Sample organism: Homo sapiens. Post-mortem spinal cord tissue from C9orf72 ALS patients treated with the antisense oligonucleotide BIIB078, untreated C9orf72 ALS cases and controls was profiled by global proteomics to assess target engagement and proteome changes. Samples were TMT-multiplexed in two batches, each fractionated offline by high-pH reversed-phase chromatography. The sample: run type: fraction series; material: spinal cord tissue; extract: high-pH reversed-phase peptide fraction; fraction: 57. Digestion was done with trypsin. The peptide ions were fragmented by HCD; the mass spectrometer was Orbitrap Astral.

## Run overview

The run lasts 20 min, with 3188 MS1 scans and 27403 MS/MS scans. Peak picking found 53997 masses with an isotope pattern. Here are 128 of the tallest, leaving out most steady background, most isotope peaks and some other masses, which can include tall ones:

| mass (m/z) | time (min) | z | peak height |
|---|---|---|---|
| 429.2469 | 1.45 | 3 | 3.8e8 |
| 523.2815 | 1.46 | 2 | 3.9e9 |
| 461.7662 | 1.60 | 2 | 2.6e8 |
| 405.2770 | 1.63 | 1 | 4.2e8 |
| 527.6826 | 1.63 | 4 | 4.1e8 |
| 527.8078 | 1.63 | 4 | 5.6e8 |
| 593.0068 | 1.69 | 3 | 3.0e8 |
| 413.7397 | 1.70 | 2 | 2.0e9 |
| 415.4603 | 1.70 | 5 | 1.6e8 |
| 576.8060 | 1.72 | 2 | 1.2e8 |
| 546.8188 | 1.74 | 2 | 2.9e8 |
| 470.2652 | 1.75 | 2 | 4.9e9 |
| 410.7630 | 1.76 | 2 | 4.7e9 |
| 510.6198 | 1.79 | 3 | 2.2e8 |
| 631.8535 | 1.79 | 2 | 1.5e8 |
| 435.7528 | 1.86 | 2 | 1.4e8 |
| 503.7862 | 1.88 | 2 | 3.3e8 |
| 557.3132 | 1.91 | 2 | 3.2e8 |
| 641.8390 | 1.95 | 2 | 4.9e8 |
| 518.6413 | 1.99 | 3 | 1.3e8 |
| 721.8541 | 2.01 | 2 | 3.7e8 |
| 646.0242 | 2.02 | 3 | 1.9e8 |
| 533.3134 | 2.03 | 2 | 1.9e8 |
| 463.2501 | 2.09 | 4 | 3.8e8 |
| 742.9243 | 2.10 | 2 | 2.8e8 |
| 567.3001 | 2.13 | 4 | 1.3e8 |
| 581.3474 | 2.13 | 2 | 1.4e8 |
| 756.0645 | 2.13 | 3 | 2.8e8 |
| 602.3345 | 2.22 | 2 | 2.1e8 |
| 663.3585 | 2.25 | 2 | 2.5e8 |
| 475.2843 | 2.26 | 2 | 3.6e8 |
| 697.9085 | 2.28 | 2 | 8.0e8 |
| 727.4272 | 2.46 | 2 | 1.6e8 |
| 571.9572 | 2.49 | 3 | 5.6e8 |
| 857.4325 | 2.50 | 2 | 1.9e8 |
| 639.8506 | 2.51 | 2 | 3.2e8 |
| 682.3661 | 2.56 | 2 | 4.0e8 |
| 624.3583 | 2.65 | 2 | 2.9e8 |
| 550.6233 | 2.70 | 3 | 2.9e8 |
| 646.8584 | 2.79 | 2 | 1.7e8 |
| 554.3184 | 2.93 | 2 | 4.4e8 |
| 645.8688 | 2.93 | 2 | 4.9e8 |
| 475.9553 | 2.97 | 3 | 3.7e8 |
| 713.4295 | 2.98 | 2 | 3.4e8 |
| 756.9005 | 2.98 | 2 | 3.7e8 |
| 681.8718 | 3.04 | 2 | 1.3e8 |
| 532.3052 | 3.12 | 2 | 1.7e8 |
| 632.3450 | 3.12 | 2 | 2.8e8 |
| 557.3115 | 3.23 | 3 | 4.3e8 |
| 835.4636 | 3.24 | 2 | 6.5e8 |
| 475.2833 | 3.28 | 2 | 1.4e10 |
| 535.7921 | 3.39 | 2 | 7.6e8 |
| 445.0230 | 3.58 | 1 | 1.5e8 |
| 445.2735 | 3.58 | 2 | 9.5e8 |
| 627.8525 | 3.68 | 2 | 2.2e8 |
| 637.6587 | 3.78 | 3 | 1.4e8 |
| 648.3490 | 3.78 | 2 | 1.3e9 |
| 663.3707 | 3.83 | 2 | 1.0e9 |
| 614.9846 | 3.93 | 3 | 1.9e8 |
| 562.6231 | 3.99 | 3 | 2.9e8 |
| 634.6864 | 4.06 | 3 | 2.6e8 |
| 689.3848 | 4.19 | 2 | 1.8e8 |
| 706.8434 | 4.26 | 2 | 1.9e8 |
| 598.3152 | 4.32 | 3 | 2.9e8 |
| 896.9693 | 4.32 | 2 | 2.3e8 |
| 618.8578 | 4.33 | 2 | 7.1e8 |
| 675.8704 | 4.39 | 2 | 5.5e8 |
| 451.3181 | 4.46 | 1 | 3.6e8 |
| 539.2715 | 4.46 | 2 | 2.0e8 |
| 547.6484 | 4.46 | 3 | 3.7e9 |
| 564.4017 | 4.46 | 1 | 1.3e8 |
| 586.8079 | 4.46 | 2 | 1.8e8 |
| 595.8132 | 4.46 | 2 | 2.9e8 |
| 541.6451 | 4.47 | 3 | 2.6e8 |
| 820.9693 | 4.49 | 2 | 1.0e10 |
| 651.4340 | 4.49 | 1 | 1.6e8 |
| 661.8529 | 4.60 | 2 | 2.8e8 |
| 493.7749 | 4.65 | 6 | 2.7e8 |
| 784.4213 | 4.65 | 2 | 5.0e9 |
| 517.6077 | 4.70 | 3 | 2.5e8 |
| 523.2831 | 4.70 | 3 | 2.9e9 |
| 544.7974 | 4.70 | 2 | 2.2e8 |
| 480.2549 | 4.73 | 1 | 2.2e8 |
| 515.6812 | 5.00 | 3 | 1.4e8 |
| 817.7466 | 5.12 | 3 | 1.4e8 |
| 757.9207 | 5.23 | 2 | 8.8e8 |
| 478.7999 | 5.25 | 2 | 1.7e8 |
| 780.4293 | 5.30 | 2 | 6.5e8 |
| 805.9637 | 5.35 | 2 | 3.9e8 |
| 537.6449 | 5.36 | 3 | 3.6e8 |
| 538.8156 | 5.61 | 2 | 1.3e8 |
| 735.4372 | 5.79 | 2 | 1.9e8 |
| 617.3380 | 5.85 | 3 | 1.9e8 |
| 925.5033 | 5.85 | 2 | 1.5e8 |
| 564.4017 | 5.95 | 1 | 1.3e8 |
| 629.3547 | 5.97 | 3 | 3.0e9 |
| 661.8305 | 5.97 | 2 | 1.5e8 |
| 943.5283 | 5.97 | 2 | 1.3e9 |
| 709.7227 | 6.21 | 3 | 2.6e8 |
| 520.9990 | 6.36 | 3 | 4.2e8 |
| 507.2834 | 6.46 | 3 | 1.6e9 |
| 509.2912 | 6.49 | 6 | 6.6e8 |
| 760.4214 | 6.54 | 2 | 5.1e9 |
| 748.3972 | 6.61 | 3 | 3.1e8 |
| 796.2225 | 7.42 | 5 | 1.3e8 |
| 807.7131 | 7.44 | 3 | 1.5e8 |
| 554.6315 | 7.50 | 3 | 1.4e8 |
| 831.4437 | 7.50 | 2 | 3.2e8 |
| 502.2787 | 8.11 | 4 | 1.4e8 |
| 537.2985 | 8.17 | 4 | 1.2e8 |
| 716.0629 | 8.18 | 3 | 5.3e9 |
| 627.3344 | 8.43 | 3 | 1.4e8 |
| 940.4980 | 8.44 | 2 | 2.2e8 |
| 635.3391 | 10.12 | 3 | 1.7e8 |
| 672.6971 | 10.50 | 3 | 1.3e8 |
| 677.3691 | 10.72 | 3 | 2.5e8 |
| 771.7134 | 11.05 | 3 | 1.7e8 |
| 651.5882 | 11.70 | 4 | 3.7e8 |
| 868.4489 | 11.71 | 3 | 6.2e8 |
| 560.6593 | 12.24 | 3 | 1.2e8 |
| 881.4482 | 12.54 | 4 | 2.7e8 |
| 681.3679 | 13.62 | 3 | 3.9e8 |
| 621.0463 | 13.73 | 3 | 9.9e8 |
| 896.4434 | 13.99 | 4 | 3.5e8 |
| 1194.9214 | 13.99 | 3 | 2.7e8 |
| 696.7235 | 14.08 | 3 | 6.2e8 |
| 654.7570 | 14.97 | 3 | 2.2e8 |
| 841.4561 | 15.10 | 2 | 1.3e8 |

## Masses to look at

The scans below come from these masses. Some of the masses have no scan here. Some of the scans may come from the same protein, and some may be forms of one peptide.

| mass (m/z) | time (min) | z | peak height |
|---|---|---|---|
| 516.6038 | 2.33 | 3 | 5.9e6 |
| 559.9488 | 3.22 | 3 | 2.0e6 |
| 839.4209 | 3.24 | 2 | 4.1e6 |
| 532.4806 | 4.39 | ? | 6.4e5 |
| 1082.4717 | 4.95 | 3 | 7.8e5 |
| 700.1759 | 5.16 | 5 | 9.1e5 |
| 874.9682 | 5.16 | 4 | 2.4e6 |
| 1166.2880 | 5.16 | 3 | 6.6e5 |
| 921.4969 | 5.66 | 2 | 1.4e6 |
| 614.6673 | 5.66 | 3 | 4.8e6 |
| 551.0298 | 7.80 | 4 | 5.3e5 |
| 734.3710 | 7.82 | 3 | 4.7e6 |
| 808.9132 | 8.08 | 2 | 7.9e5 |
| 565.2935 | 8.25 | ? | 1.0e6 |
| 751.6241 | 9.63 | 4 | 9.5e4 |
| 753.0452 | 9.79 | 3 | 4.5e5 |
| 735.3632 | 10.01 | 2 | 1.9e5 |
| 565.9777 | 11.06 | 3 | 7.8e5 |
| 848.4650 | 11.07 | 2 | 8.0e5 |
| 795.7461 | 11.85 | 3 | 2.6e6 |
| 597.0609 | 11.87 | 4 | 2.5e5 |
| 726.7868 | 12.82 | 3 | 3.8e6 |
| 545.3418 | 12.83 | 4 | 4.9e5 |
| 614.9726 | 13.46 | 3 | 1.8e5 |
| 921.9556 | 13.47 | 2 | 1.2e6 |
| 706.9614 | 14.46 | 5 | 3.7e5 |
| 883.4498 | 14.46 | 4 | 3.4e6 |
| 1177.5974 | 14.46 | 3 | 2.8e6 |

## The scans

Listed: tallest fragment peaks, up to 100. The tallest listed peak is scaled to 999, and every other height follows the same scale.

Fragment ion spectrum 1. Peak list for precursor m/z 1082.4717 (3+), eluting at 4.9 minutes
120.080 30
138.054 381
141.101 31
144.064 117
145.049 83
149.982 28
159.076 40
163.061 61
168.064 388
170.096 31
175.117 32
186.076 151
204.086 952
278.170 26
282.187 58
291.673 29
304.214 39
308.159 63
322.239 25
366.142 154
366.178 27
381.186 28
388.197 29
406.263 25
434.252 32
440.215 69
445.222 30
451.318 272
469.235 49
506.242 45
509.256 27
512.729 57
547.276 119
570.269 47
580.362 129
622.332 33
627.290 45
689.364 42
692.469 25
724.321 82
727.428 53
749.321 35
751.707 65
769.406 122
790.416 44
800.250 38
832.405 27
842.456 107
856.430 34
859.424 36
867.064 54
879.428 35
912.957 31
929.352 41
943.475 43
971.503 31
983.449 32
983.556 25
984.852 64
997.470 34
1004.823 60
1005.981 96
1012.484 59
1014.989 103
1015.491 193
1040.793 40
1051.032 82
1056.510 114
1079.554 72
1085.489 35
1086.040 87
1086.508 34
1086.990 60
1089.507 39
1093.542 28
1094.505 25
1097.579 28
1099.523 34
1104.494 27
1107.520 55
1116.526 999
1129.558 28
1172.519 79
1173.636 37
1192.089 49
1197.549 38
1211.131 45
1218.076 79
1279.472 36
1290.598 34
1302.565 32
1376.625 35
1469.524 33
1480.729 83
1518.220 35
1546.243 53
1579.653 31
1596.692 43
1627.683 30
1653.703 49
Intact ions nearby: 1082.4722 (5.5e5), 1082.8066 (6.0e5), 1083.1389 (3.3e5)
Suggested sequence: [TMTpro]-N[Glycan:HexNAc2Hex5]FSSC[Carbamidomethyl]SAEDFEK[TMTpro] - high
Peak identities: 451.318: y1, 580.362: y2, 727.428: y3, 842.456: y4, 971.503: y5, 1129.558: y7, 1376.625: y9, 1302.565: b9, 138.054: HexNAc fragment, 144.064: HexNAc fragment, 168.064: HexNAc-2H2O, 186.076: HexNAc-H2O, 204.086: HexNAc, 366.142: HexHexNAc, 1014.989: Y0++, 1116.526: Y1++, 1218.076: Y2++, 159.076: internal-SA, 120.080: imm F, 1015.491: Y0++ isotope

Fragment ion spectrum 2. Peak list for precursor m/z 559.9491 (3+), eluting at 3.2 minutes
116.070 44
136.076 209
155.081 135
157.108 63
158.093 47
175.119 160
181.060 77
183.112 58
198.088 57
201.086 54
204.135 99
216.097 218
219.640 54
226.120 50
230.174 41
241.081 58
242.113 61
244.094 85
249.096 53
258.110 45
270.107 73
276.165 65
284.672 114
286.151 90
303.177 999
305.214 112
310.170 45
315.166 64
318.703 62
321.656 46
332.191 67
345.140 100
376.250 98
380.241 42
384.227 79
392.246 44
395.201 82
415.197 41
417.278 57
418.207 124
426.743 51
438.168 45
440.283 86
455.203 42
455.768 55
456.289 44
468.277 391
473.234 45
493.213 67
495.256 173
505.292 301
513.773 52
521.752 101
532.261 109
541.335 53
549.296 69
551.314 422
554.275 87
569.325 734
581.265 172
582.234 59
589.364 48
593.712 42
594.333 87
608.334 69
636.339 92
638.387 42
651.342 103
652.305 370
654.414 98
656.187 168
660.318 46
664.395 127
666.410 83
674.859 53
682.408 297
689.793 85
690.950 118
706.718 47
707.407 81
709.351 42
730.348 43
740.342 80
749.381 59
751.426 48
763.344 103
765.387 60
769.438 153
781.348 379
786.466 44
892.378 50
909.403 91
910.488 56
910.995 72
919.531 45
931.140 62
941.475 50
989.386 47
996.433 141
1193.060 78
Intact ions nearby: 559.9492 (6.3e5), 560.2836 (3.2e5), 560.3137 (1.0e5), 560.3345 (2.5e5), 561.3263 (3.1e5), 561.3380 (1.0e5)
Suggested sequence: [TMTpro]-YTISQEAYDQR - very high
Peak identities: 175.119: y1, 303.177: y2, 418.207: y3, 581.265: y4, 652.305: y5, 781.348: y6, 909.403: y7, 455.203: y7++, 996.433: y8, 468.277: b1, 569.325: b2, 682.408: b3, 769.438: b4, 157.108: y1-H2O, 158.093: y1-NH3, 286.151: y2-NH3, 763.344: y6-H2O, 892.378: y7-NH3, 551.314: b2-H2O, 664.395: b3-H2O, 751.426: b4-H2O, 440.283: a1, 541.335: a2, 654.414: a3, 554.275: precursor-NH3+++, 198.088: internal-SQ-H2O, 201.086: internal-EA, 216.097: internal-SQ, 244.094: internal-DQ, 258.110: internal-QE, 345.140: internal-SQE, 136.076: imm Y, 305.214: tag ion

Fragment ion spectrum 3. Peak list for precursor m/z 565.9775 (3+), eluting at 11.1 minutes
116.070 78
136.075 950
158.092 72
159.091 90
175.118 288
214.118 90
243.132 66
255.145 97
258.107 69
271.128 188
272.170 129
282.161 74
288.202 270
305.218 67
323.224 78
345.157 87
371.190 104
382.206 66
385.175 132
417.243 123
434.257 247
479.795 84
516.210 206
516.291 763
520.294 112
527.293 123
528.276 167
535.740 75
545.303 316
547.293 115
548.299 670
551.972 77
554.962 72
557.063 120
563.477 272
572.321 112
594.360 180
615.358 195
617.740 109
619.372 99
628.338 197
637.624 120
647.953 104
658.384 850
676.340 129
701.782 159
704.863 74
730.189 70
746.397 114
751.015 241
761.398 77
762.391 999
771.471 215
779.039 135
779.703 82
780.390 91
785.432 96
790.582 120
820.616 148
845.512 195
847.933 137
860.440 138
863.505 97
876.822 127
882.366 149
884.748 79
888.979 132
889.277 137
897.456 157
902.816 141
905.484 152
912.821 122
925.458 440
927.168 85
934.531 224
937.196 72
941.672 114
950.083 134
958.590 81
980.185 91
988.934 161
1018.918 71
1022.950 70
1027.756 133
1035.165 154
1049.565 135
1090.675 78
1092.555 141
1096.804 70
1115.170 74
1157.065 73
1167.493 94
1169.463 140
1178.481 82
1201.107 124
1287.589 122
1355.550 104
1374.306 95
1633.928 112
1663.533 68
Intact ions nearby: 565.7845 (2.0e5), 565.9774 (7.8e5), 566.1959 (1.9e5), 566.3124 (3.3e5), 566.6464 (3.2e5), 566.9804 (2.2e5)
Suggested sequence: [TMTpro]-ENVDYIIQELR - very high
Peak identities: 175.118: y1, 288.202: y2, 417.243: y3, 545.303: y4, 658.384: y5, 771.471: y6, 934.531: y7, 1049.565: y8, 434.257: b1, 548.299: b2, 762.391: b4, 925.458: b5, 158.092: y1-NH3, 527.293: y4-H2O, 528.276: y4-NH3, 619.372: a3, 897.456: a5, 371.190: internal-IQE, 136.075: imm Y

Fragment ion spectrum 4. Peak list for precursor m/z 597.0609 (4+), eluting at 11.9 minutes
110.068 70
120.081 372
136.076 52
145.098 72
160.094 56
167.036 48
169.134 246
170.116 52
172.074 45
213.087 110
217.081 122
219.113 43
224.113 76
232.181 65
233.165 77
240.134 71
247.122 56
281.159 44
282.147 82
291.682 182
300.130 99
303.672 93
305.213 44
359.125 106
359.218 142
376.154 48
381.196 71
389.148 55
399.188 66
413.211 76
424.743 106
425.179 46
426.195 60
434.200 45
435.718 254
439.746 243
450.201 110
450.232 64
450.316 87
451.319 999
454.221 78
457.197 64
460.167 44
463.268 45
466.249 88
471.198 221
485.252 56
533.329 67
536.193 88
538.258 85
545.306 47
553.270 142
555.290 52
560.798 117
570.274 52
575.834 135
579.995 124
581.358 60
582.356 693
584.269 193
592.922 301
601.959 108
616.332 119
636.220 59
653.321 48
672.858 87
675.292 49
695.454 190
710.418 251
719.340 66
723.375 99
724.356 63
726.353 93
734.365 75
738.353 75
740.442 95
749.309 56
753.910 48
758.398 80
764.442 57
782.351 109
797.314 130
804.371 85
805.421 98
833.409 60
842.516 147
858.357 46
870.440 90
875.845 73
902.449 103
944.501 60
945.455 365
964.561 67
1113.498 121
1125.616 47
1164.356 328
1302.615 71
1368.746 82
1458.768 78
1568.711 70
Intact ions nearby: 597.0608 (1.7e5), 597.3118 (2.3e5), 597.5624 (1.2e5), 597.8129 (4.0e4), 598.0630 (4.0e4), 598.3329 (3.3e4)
Suggested sequence: NGQLAASVETAGDSELFLMK[TMTpro] - high
Peak identities: 451.319: y1, 582.356: y2, 291.682: y2++, 695.454: y3, 842.516: y4, 758.398: y11++, 172.074: b2, 300.130: b3, 413.211: b4, 555.290: b6, 870.440: b9, 466.249: b5-H2O, 538.258: b6-NH3, 723.375: b8-H2O, 724.356: b8-NH3, 120.081: imm F, 305.213: tag ion

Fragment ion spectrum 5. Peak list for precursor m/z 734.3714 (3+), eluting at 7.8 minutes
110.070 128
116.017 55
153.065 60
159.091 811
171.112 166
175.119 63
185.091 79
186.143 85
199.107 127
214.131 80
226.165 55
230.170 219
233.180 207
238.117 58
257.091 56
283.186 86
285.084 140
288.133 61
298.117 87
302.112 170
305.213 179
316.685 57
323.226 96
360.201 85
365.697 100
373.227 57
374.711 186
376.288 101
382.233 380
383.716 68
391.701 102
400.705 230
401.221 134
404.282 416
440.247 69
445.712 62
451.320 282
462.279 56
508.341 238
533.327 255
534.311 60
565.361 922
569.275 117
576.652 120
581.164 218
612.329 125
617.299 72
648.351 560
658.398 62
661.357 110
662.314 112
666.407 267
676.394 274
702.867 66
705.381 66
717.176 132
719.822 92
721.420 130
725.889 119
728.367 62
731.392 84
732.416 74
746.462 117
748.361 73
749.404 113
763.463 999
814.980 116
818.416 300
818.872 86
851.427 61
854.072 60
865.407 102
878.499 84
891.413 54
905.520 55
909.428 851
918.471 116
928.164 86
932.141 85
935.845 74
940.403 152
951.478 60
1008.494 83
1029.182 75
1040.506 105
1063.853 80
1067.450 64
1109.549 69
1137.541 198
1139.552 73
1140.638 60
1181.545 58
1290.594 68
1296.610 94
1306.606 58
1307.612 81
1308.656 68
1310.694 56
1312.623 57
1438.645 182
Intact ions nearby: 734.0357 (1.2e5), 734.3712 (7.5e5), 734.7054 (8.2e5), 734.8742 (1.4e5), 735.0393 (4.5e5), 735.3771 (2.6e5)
Suggested sequence: [TMTpro]-VEDTC[Carbamidomethyl]VEWDPTGGK[TMTpro] - very high
Peak identities: 451.320: y1, 226.165: y1++, 508.341: y2, 565.361: y3, 283.186: y3++, 666.407: y4, 763.463: y5, 382.233: y5++, 878.499: y6, 404.282: b1, 533.327: b2, 648.351: b3, 749.404: b4, 909.428: b5, 1008.494: b6, 1137.541: b7, 1438.645: b9, 373.227: y5-H2O++, 731.392: b4-H2O, 891.413: b5-H2O, 376.288: a1, 1109.549: a7, 728.367: precursor-H2O+++, 171.112: internal-PT-CO, 199.107: internal-PT, 302.112: internal-WD, 159.091: imm W, 305.213: tag ion

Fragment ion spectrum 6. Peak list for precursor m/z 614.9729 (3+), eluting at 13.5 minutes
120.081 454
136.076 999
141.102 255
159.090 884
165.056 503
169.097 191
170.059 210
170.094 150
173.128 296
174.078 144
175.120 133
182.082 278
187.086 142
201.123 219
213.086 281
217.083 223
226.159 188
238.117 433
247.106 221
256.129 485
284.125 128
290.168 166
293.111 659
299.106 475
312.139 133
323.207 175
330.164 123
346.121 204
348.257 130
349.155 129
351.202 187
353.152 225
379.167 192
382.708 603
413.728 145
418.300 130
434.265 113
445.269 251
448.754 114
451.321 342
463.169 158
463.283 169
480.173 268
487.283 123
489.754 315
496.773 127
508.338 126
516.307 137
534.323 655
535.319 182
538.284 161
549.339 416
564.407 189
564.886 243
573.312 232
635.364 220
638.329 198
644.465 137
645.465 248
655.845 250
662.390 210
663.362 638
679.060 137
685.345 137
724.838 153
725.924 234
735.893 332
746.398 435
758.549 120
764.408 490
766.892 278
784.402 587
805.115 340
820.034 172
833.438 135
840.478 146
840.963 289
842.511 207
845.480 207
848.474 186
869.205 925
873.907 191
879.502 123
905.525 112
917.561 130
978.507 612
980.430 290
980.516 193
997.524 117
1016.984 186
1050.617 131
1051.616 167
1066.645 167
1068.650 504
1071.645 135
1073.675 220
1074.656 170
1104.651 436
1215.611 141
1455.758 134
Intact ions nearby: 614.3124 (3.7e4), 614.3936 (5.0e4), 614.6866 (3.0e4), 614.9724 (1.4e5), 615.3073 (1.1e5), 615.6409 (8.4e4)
Suggested sequence: [TMTpro]-ASAETVDPASLWEY - very high
Peak identities: 182.082: y1, 980.430: y8, 463.283: b2, 534.323: b3, 663.362: b4, 764.408: b5, 978.507: b7, 293.111: y2-H2O, 445.269: b2-H2O, 516.307: b3-H2O, 746.398: b5-H2O, 845.480: b6-H2O, 1215.611: b10-H2O, 348.257: a1, 635.364: a4, 238.117: internal-PAS-H2O, 256.129: internal-PAS, 284.125: internal-DPA, 330.164: internal-ETV, 136.076: imm Y, 159.090: imm W

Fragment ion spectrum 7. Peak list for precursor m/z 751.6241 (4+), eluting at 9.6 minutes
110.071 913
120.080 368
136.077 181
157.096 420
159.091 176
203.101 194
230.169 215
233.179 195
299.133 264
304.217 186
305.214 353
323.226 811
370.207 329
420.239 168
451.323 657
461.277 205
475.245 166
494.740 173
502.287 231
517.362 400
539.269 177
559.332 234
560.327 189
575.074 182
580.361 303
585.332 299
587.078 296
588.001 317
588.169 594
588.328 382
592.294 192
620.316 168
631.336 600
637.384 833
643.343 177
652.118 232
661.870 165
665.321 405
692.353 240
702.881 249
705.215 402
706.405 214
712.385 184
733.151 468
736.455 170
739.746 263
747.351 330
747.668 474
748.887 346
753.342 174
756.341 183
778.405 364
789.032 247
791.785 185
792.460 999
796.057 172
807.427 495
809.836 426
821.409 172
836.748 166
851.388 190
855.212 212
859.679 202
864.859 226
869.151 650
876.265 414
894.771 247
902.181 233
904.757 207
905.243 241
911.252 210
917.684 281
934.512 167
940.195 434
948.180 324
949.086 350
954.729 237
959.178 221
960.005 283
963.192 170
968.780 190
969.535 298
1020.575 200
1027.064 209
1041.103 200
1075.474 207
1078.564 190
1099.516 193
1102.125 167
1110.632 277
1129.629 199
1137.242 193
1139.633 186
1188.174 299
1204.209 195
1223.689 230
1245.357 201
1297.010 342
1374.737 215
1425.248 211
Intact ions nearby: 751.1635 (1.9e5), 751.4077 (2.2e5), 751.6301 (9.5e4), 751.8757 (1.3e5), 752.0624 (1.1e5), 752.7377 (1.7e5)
Suggested sequence: [TMTpro]-DMNLTGC[Carbamidomethyl]LESGGSEEPGGIGVGEK[TMTpro] as its M+2 isotope - high
Peak identities: 451.323: y1, 580.361: y2, 637.384: y3, 736.455: y4, 559.332: y9++, 420.239: b1, 665.321: b3, 778.405: b4, 502.287: y8-NH3++, 305.214: tag ion

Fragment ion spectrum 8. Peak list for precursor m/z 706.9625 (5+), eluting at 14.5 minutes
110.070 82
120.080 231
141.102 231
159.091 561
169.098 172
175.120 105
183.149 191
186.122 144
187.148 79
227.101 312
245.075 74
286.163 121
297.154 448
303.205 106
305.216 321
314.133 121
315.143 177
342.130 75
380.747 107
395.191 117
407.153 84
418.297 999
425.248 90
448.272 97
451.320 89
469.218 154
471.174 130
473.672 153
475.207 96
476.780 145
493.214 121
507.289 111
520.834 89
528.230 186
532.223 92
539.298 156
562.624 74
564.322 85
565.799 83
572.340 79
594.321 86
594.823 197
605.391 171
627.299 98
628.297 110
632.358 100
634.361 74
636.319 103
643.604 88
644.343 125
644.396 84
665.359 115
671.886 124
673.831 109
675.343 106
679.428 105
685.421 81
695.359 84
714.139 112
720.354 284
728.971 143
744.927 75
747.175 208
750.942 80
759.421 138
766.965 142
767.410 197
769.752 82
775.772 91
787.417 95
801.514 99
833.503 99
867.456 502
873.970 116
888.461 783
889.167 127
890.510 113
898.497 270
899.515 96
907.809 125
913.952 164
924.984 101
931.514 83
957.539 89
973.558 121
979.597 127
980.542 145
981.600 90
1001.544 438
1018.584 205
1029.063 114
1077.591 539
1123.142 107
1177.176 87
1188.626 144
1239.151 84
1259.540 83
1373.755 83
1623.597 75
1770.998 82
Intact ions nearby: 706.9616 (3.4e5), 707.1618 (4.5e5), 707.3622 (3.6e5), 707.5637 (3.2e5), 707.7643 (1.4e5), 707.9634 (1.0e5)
Suggested sequence: [TMTpro]-IPEDEIWQSEPESVDVPAQPITTTFLER - high
Peak identities: 175.120: y1, 665.359: y5, 867.456: y7, 980.542: y8, 1077.591: y9, 539.298: y9++, 1373.755: y12, 418.297: b1, 644.396: b3, 759.421: b4, 888.461: b5, 1001.544: b6, 1188.626: y10-NH3, 594.321: y10-H2O++, 594.823: y10-NH3++, 297.154: internal-PAQ, 314.133: internal-SEP, 342.130: internal-PED, 471.174: internal-PEDE, 507.289: internal-PAQPI, 528.230: internal-PESVD, 627.299: internal-PESVDV, 120.080: imm F, 159.091: imm W, 305.216: tag ion

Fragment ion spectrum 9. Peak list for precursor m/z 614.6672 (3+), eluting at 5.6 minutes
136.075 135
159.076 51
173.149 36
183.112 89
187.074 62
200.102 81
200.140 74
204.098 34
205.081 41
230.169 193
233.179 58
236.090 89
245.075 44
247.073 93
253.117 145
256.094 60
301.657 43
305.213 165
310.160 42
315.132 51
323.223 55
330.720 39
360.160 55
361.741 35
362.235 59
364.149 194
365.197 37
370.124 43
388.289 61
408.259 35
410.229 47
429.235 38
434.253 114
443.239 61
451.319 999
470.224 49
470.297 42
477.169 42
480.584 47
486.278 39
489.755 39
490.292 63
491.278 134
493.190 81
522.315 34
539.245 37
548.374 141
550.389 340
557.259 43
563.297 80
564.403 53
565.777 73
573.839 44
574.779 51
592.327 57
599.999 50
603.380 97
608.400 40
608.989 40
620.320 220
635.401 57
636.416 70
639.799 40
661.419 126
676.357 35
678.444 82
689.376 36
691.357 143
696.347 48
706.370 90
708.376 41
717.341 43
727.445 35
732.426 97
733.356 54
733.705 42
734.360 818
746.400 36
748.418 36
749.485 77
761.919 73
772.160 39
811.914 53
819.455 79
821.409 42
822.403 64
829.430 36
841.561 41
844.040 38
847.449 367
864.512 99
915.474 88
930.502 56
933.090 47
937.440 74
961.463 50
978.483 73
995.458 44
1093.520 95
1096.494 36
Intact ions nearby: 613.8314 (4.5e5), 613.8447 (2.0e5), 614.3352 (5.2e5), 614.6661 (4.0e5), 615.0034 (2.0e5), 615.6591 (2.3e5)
Suggested sequence: [TMTpro]-GEENLMDAQVK[TMTpro] - very high
Peak identities: 451.319: y1, 550.389: y2, 678.444: y3, 749.485: y4, 864.512: y5, 676.357: y9++, 362.235: b1, 491.278: b2, 620.320: b3, 734.360: b4, 847.449: b5, 978.483: b6, 1093.520: b7, 661.419: y3-NH3, 717.341: b4-NH3, 829.430: b5-H2O, 961.463: b6-NH3, 592.327: a3, 706.370: a4, 819.455: a5, 608.989: precursor-NH3+++, 200.102: internal-AQ, 247.073: internal-MD, 360.160: internal-LMD, 305.213: tag ion

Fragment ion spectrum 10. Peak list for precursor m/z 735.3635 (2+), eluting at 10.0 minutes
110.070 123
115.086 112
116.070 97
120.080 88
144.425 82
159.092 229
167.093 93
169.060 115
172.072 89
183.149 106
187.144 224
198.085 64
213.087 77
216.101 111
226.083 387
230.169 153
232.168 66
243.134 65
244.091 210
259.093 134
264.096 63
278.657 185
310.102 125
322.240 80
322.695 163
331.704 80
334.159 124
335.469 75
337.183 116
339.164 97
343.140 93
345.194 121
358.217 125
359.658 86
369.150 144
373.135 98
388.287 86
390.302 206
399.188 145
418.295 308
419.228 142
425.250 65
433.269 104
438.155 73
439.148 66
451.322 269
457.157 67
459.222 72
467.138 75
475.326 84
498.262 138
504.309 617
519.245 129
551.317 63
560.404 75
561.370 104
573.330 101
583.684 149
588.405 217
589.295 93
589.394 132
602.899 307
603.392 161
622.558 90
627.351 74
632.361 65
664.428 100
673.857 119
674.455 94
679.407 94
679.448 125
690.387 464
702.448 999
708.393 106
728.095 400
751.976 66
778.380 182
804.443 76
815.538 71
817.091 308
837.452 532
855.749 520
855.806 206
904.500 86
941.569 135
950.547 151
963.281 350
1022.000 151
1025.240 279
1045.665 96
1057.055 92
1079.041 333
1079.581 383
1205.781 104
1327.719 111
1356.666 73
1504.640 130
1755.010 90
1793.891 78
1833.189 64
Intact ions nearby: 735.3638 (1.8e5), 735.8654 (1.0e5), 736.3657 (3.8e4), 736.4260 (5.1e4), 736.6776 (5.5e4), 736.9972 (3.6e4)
Suggested sequence: [TMTpro]-QAWFIENEE - very high
Peak identities: 433.269: b1, 504.309: b2, 690.387: b3, 837.452: b4, 950.547: b5, 1079.581: b6, 259.093: y2-H2O, 373.135: y3-H2O, 120.080: imm F, 159.092: imm W

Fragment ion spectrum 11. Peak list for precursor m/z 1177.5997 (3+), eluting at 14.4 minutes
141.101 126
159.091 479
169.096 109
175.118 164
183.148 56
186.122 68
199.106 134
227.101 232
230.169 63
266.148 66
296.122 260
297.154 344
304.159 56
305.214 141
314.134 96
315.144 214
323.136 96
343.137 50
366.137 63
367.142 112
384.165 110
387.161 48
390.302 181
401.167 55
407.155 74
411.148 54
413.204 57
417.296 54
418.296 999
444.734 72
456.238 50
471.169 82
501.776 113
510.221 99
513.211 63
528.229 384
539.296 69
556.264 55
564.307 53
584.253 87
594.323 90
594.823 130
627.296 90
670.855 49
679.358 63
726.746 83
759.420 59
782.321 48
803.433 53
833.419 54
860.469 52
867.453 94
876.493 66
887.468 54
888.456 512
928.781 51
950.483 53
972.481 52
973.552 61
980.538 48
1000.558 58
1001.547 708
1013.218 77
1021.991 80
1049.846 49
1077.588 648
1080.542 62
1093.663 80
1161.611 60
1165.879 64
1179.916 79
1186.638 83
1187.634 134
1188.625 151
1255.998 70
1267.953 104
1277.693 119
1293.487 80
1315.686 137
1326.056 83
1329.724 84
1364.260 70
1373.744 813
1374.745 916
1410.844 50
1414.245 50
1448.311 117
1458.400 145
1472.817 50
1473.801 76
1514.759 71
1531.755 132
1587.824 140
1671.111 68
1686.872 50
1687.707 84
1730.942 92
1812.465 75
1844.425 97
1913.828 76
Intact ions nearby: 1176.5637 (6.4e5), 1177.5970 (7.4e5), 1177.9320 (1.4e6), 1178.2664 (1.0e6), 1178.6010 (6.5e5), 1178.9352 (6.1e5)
Same neutral mass as scan 8, in a different charge state and at about the same time. The peaks in common include that scan's b5, b6, y1, y7, y8, y9, y9++ and y12.
Suggested sequence: [TMTpro]-IPEDEIWQSEPESVDVPAQPITTTFLER - very high
Peak identities: 175.118: y1, 304.159: y2, 564.307: y4, 867.453: y7, 980.538: y8, 1077.588: y9, 539.296: y9++, 1373.744: y12, 1472.817: y13, 1587.824: y14, 887.468: y16++, 418.296: b1, 759.420: b4, 888.456: b5, 1001.547: b6, 1187.634: b7, 1315.686: b8, 1531.755: b10, 1188.625: y10-NH3, 594.323: y10-H2O++, 594.823: y10-NH3++, 1514.759: b10-NH3, 390.302: a1, 860.469: a5, 973.552: a6, 141.101: internal-PA-CO, 169.096: internal-PA, 199.106: internal-PE-CO, 227.101: internal-PE, 296.122: internal-SEP-H2O, 297.154: internal-PAQ, 314.134: internal-SEP, 315.144: internal-WQ, 413.204: internal-PESV, 471.169: internal-PEDE, 528.229: internal-PESVD, 584.253: internal-PEDEI, 627.296: internal-PESVDV, 159.091: imm W, 305.214: tag ion, 1374.745: y12 isotope

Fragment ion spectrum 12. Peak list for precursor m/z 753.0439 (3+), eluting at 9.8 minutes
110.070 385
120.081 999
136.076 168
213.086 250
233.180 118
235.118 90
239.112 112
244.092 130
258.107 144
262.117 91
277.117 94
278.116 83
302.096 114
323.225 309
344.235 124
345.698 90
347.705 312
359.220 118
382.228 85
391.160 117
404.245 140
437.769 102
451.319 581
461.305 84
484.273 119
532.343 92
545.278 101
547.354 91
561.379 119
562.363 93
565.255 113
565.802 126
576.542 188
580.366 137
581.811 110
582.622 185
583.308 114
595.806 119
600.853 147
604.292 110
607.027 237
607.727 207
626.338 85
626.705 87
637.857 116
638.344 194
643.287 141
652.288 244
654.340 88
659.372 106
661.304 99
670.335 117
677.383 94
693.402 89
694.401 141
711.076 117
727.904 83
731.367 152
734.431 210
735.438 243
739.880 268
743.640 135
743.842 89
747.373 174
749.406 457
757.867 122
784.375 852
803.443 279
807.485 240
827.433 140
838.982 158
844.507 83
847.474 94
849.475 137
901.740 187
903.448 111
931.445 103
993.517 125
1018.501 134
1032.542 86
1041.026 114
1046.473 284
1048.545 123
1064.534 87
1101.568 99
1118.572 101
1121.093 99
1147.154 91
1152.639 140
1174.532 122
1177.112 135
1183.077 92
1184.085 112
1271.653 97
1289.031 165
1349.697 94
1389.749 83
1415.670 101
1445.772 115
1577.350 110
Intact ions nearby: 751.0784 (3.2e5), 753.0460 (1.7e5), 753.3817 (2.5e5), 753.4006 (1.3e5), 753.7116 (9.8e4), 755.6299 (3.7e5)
Suggested sequence: [TMTpro]-DYSNFDQEFLNEK[TMTpro] - very high
Peak identities: 451.319: y1, 580.366: y2, 694.401: y3, 347.705: y3++, 807.485: y4, 404.245: y4++, 583.308: b2, 670.335: b3, 784.375: b4, 931.445: b5, 1046.473: b6, 1174.532: b7, 677.383: y3-NH3, 903.448: a5, 747.373: precursor-NH3+++, 391.160: internal-FDQ, 120.081: imm F, 136.076: imm Y

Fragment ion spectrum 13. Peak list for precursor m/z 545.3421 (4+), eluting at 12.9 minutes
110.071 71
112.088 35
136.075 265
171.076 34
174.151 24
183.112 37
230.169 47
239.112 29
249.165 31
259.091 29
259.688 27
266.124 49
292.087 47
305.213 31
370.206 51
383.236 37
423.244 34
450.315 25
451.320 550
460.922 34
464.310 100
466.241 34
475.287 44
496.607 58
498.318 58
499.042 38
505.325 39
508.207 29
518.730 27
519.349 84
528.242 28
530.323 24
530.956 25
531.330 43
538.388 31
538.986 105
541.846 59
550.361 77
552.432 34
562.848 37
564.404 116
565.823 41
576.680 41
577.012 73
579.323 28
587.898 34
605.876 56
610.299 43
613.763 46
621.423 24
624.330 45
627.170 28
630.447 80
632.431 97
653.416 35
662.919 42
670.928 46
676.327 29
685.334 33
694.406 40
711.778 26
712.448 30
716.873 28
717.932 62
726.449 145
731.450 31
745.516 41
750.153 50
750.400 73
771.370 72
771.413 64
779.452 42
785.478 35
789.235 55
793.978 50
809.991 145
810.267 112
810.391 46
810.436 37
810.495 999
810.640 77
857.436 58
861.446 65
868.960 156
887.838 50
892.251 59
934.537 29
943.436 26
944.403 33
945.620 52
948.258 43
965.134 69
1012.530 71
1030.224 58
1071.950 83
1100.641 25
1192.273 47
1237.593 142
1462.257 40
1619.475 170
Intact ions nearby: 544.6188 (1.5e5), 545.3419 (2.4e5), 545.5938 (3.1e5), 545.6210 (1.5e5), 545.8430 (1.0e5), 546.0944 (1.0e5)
Suggested sequence: [TMTpro]-ITILVTHQLQYLK[TMTpro] - very high
Peak identities: 451.320: y1, 564.404: y2, 519.349: b2, 632.431: b3, 745.516: b4, 945.620: b6, 541.846: b7++, 605.876: b8++, 726.449: b10++, 653.416: b9-H2O++, 717.932: b10-NH3++, 370.206: internal-QLQ, 466.241: internal-VTHQ, 110.071: imm H, 136.075: imm Y, 305.213: tag ion

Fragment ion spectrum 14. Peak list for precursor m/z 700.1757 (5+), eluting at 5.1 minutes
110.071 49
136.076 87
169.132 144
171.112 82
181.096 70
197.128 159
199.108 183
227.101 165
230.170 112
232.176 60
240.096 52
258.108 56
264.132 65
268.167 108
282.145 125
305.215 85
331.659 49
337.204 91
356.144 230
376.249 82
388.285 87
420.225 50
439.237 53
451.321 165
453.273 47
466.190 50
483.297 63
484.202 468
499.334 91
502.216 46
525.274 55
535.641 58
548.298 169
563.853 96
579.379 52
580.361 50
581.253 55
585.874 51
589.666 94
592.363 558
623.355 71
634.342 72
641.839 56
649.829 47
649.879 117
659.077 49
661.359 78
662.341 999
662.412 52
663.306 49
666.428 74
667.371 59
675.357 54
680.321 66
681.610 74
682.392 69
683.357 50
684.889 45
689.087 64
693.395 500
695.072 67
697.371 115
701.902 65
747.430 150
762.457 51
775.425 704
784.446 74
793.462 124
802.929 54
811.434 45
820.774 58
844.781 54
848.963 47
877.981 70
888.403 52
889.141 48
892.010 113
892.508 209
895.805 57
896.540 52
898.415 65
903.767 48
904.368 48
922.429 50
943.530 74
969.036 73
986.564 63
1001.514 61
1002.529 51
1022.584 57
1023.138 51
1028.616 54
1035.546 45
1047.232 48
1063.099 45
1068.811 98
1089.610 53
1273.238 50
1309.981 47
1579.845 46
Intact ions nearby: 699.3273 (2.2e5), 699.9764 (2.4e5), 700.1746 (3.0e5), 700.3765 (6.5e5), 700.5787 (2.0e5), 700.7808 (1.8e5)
Suggested sequence: [TMTpro]-AGDNIPEEQPVASTPTTVSDGENK[TMTpro]K[TMTpro] - very high
Peak identities: 451.321: y1, 499.334: y3++, 563.853: y4++, 592.363: y5++, 649.879: y6++, 693.395: y7++, 793.462: y9++, 892.508: y11++, 986.564: y13++, 376.249: b1, 548.298: b3, 662.341: b4, 775.425: b5, 1001.514: b7, 684.889: y7-NH3++, 784.446: y9-H2O++, 1063.099: y15-NH3++, 634.342: a4, 747.430: a5, 268.167: internal-PVA, 356.144: internal-PEE, 484.202: internal-PEEQ, 581.253: internal-PEEQP, 680.321: internal-PEEQPV, 305.215: tag ion

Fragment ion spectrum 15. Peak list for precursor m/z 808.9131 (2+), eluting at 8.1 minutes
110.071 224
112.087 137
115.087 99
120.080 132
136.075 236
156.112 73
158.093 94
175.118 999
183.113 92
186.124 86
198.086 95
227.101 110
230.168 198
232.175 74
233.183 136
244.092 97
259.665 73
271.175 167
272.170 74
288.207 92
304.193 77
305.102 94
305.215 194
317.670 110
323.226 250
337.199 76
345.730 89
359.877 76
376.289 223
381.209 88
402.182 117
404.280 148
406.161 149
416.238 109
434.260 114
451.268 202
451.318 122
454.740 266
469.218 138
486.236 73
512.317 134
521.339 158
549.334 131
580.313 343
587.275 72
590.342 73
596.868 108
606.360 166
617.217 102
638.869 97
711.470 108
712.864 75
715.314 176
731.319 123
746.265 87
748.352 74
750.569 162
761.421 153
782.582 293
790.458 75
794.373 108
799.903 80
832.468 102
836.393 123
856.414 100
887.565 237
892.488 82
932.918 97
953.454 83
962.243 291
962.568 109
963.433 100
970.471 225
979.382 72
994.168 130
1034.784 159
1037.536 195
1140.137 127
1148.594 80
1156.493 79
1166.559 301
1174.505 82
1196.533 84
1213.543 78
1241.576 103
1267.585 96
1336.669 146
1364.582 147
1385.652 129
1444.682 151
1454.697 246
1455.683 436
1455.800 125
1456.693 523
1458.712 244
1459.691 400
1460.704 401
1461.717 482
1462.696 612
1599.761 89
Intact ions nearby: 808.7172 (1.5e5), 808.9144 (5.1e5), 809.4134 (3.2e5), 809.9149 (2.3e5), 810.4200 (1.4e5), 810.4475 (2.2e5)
Suggested sequence: [TMTpro]-VNENFEEYLR - very high
Peak identities: 175.118: y1, 288.207: y2, 451.268: y3, 580.313: y4, 856.414: y6, 970.471: y7, 1213.543: y9, 404.280: b1, 761.421: b4, 1037.536: b6, 1166.559: b7, 158.093: y1-NH3, 271.175: y2-NH3, 953.454: y7-NH3, 1196.533: y9-NH3, 376.289: a1, 799.903: precursor-H2O++, 406.161: internal-FEE, 112.087: imm R-NH3, 120.080: imm F, 136.075: imm Y, 305.215: tag ion

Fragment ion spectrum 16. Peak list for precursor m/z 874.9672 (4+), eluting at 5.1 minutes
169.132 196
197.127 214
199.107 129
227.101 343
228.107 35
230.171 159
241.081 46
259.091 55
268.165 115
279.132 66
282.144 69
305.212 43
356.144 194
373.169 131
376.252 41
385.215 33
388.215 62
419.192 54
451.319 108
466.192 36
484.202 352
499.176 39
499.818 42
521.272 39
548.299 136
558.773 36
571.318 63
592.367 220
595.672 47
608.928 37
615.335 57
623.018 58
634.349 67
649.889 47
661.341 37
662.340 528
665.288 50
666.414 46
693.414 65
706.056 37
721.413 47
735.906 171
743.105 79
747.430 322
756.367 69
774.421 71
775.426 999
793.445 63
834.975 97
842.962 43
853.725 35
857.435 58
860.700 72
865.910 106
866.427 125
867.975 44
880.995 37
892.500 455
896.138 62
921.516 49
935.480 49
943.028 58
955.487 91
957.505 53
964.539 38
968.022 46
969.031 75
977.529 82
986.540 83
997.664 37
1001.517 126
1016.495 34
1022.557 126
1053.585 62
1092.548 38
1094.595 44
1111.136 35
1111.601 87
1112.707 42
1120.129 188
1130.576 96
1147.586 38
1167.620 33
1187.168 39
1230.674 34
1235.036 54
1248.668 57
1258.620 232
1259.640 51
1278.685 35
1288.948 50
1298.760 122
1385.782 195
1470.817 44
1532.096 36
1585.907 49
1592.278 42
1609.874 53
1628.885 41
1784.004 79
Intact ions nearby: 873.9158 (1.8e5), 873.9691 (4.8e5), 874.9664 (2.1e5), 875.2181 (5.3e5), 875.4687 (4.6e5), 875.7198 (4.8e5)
Same neutral mass as scan 14, in a different charge state and at about the same time. Recurring here: that scan's b4, b5, b7, y1, y5++, y6++, y9++ and y11++.
Suggested sequence: [TMTpro]-AGDNIPEEQPVASTPTTVSDGENK[TMTpro]K[TMTpro] - very high
Peak identities: 451.319: y1, 997.664: y3, 592.367: y5++, 1298.760: y6, 649.889: y6++, 1385.782: y7, 1585.907: y9, 793.445: y9++, 1784.004: y11, 892.500: y11++, 943.028: y12++, 986.540: y13++, 1120.129: y16++, 1248.668: y18++, 376.252: b1, 548.299: b3, 662.340: b4, 775.426: b5, 1001.517: b7, 1130.576: b8, 1258.620: b9, 834.975: y10-H2O++, 977.529: y13-H2O++, 1111.601: y16-NH3++, 634.349: a4, 747.430: a5, 169.132: internal-PV-CO, 197.127: internal-PV, 199.107: internal-TP, 227.101: internal-PE, 241.081: internal-EE-H2O, 259.091: internal-EE, 268.165: internal-PVA, 356.144: internal-PEE, 484.202: internal-PEEQ, 305.212: tag ion, 228.107: internal-PE isotope

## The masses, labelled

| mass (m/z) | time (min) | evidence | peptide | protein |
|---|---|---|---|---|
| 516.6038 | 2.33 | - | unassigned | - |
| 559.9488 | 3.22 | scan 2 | [TMTpro]-YTISQEAYDQR | TBCB |
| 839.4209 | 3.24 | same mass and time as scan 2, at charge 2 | [TMTpro]-YTISQEAYDQR | TBCB |
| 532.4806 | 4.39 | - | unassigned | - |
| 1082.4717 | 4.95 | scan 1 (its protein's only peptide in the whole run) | [TMTpro]-N[Glycan:HexNAc2Hex5]FSSC[Carbamidomethyl]SAEDFEK[TMTpro] | ADAM9 (rests on one peptide) |
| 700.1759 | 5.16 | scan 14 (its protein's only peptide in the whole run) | [TMTpro]-AGDNIPEEQPVASTPTTVSDGENK[TMTpro]K[TMTpro] | TMX2 (rests on one peptide) |
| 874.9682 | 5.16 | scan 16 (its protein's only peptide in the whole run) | [TMTpro]-AGDNIPEEQPVASTPTTVSDGENK[TMTpro]K[TMTpro] | TMX2 (rests on one peptide) |
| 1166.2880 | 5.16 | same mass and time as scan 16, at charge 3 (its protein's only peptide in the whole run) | [TMTpro]-AGDNIPEEQPVASTPTTVSDGENK[TMTpro]K[TMTpro] | TMX2 (rests on one peptide) |
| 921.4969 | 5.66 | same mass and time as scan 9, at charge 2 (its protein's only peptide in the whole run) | [TMTpro]-GEENLMDAQVK[TMTpro] | CCT8 (rests on one peptide) |
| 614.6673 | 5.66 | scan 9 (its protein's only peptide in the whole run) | [TMTpro]-GEENLMDAQVK[TMTpro] | CCT8 (rests on one peptide) |
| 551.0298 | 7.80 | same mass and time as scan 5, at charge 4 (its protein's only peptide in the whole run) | [TMTpro]-VEDTC[Carbamidomethyl]VEWDPTGGK[TMTpro] | FSD1L (rests on one peptide) |
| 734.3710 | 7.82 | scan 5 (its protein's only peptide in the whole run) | [TMTpro]-VEDTC[Carbamidomethyl]VEWDPTGGK[TMTpro] | FSD1L (rests on one peptide) |
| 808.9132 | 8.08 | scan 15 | [TMTpro]-VNENFEEYLR | RBP1 |
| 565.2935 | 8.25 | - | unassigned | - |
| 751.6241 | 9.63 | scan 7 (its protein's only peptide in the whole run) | [TMTpro]-DMNLTGC[Carbamidomethyl]LESGGSEEPGGIGVGEK[TMTpro] as its M+2 isotope | TNKS1BP1 (rests on one peptide) |
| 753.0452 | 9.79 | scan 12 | [TMTpro]-DYSNFDQEFLNEK[TMTpro] | PRKCD |
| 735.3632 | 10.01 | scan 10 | [TMTpro]-QAWFIENEE | ANXA1 |
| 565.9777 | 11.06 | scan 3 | [TMTpro]-ENVDYIIQELR | VPS45 |
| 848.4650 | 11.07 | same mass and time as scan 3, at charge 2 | [TMTpro]-ENVDYIIQELR | VPS45 |
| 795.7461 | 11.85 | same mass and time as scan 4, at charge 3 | NGQLAASVETAGDSELFLMK[TMTpro] | FSCN1 |
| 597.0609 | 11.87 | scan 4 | NGQLAASVETAGDSELFLMK[TMTpro] | FSCN1 |
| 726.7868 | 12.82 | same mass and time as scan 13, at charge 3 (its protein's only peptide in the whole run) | [TMTpro]-ITILVTHQLQYLK[TMTpro] | ABCC4 (rests on one peptide) |
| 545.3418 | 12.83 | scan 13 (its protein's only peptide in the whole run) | [TMTpro]-ITILVTHQLQYLK[TMTpro] | ABCC4 (rests on one peptide) |
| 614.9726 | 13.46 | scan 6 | [TMTpro]-ASAETVDPASLWEY | FSCN1 |
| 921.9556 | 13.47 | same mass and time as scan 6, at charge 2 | [TMTpro]-ASAETVDPASLWEY | FSCN1 |
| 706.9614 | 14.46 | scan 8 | [TMTpro]-IPEDEIWQSEPESVDVPAQPITTTFLER | MAOB |
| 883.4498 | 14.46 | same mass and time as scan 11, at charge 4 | [TMTpro]-IPEDEIWQSEPESVDVPAQPITTTFLER | MAOB |
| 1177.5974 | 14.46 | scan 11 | [TMTpro]-IPEDEIWQSEPESVDVPAQPITTTFLER | MAOB |

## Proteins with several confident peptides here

- Scans 4 and 6: 2 peptides of Fascin (FSCN1, Q16658). These scans cover residues 360-379 and 480-493 of its 493 residues.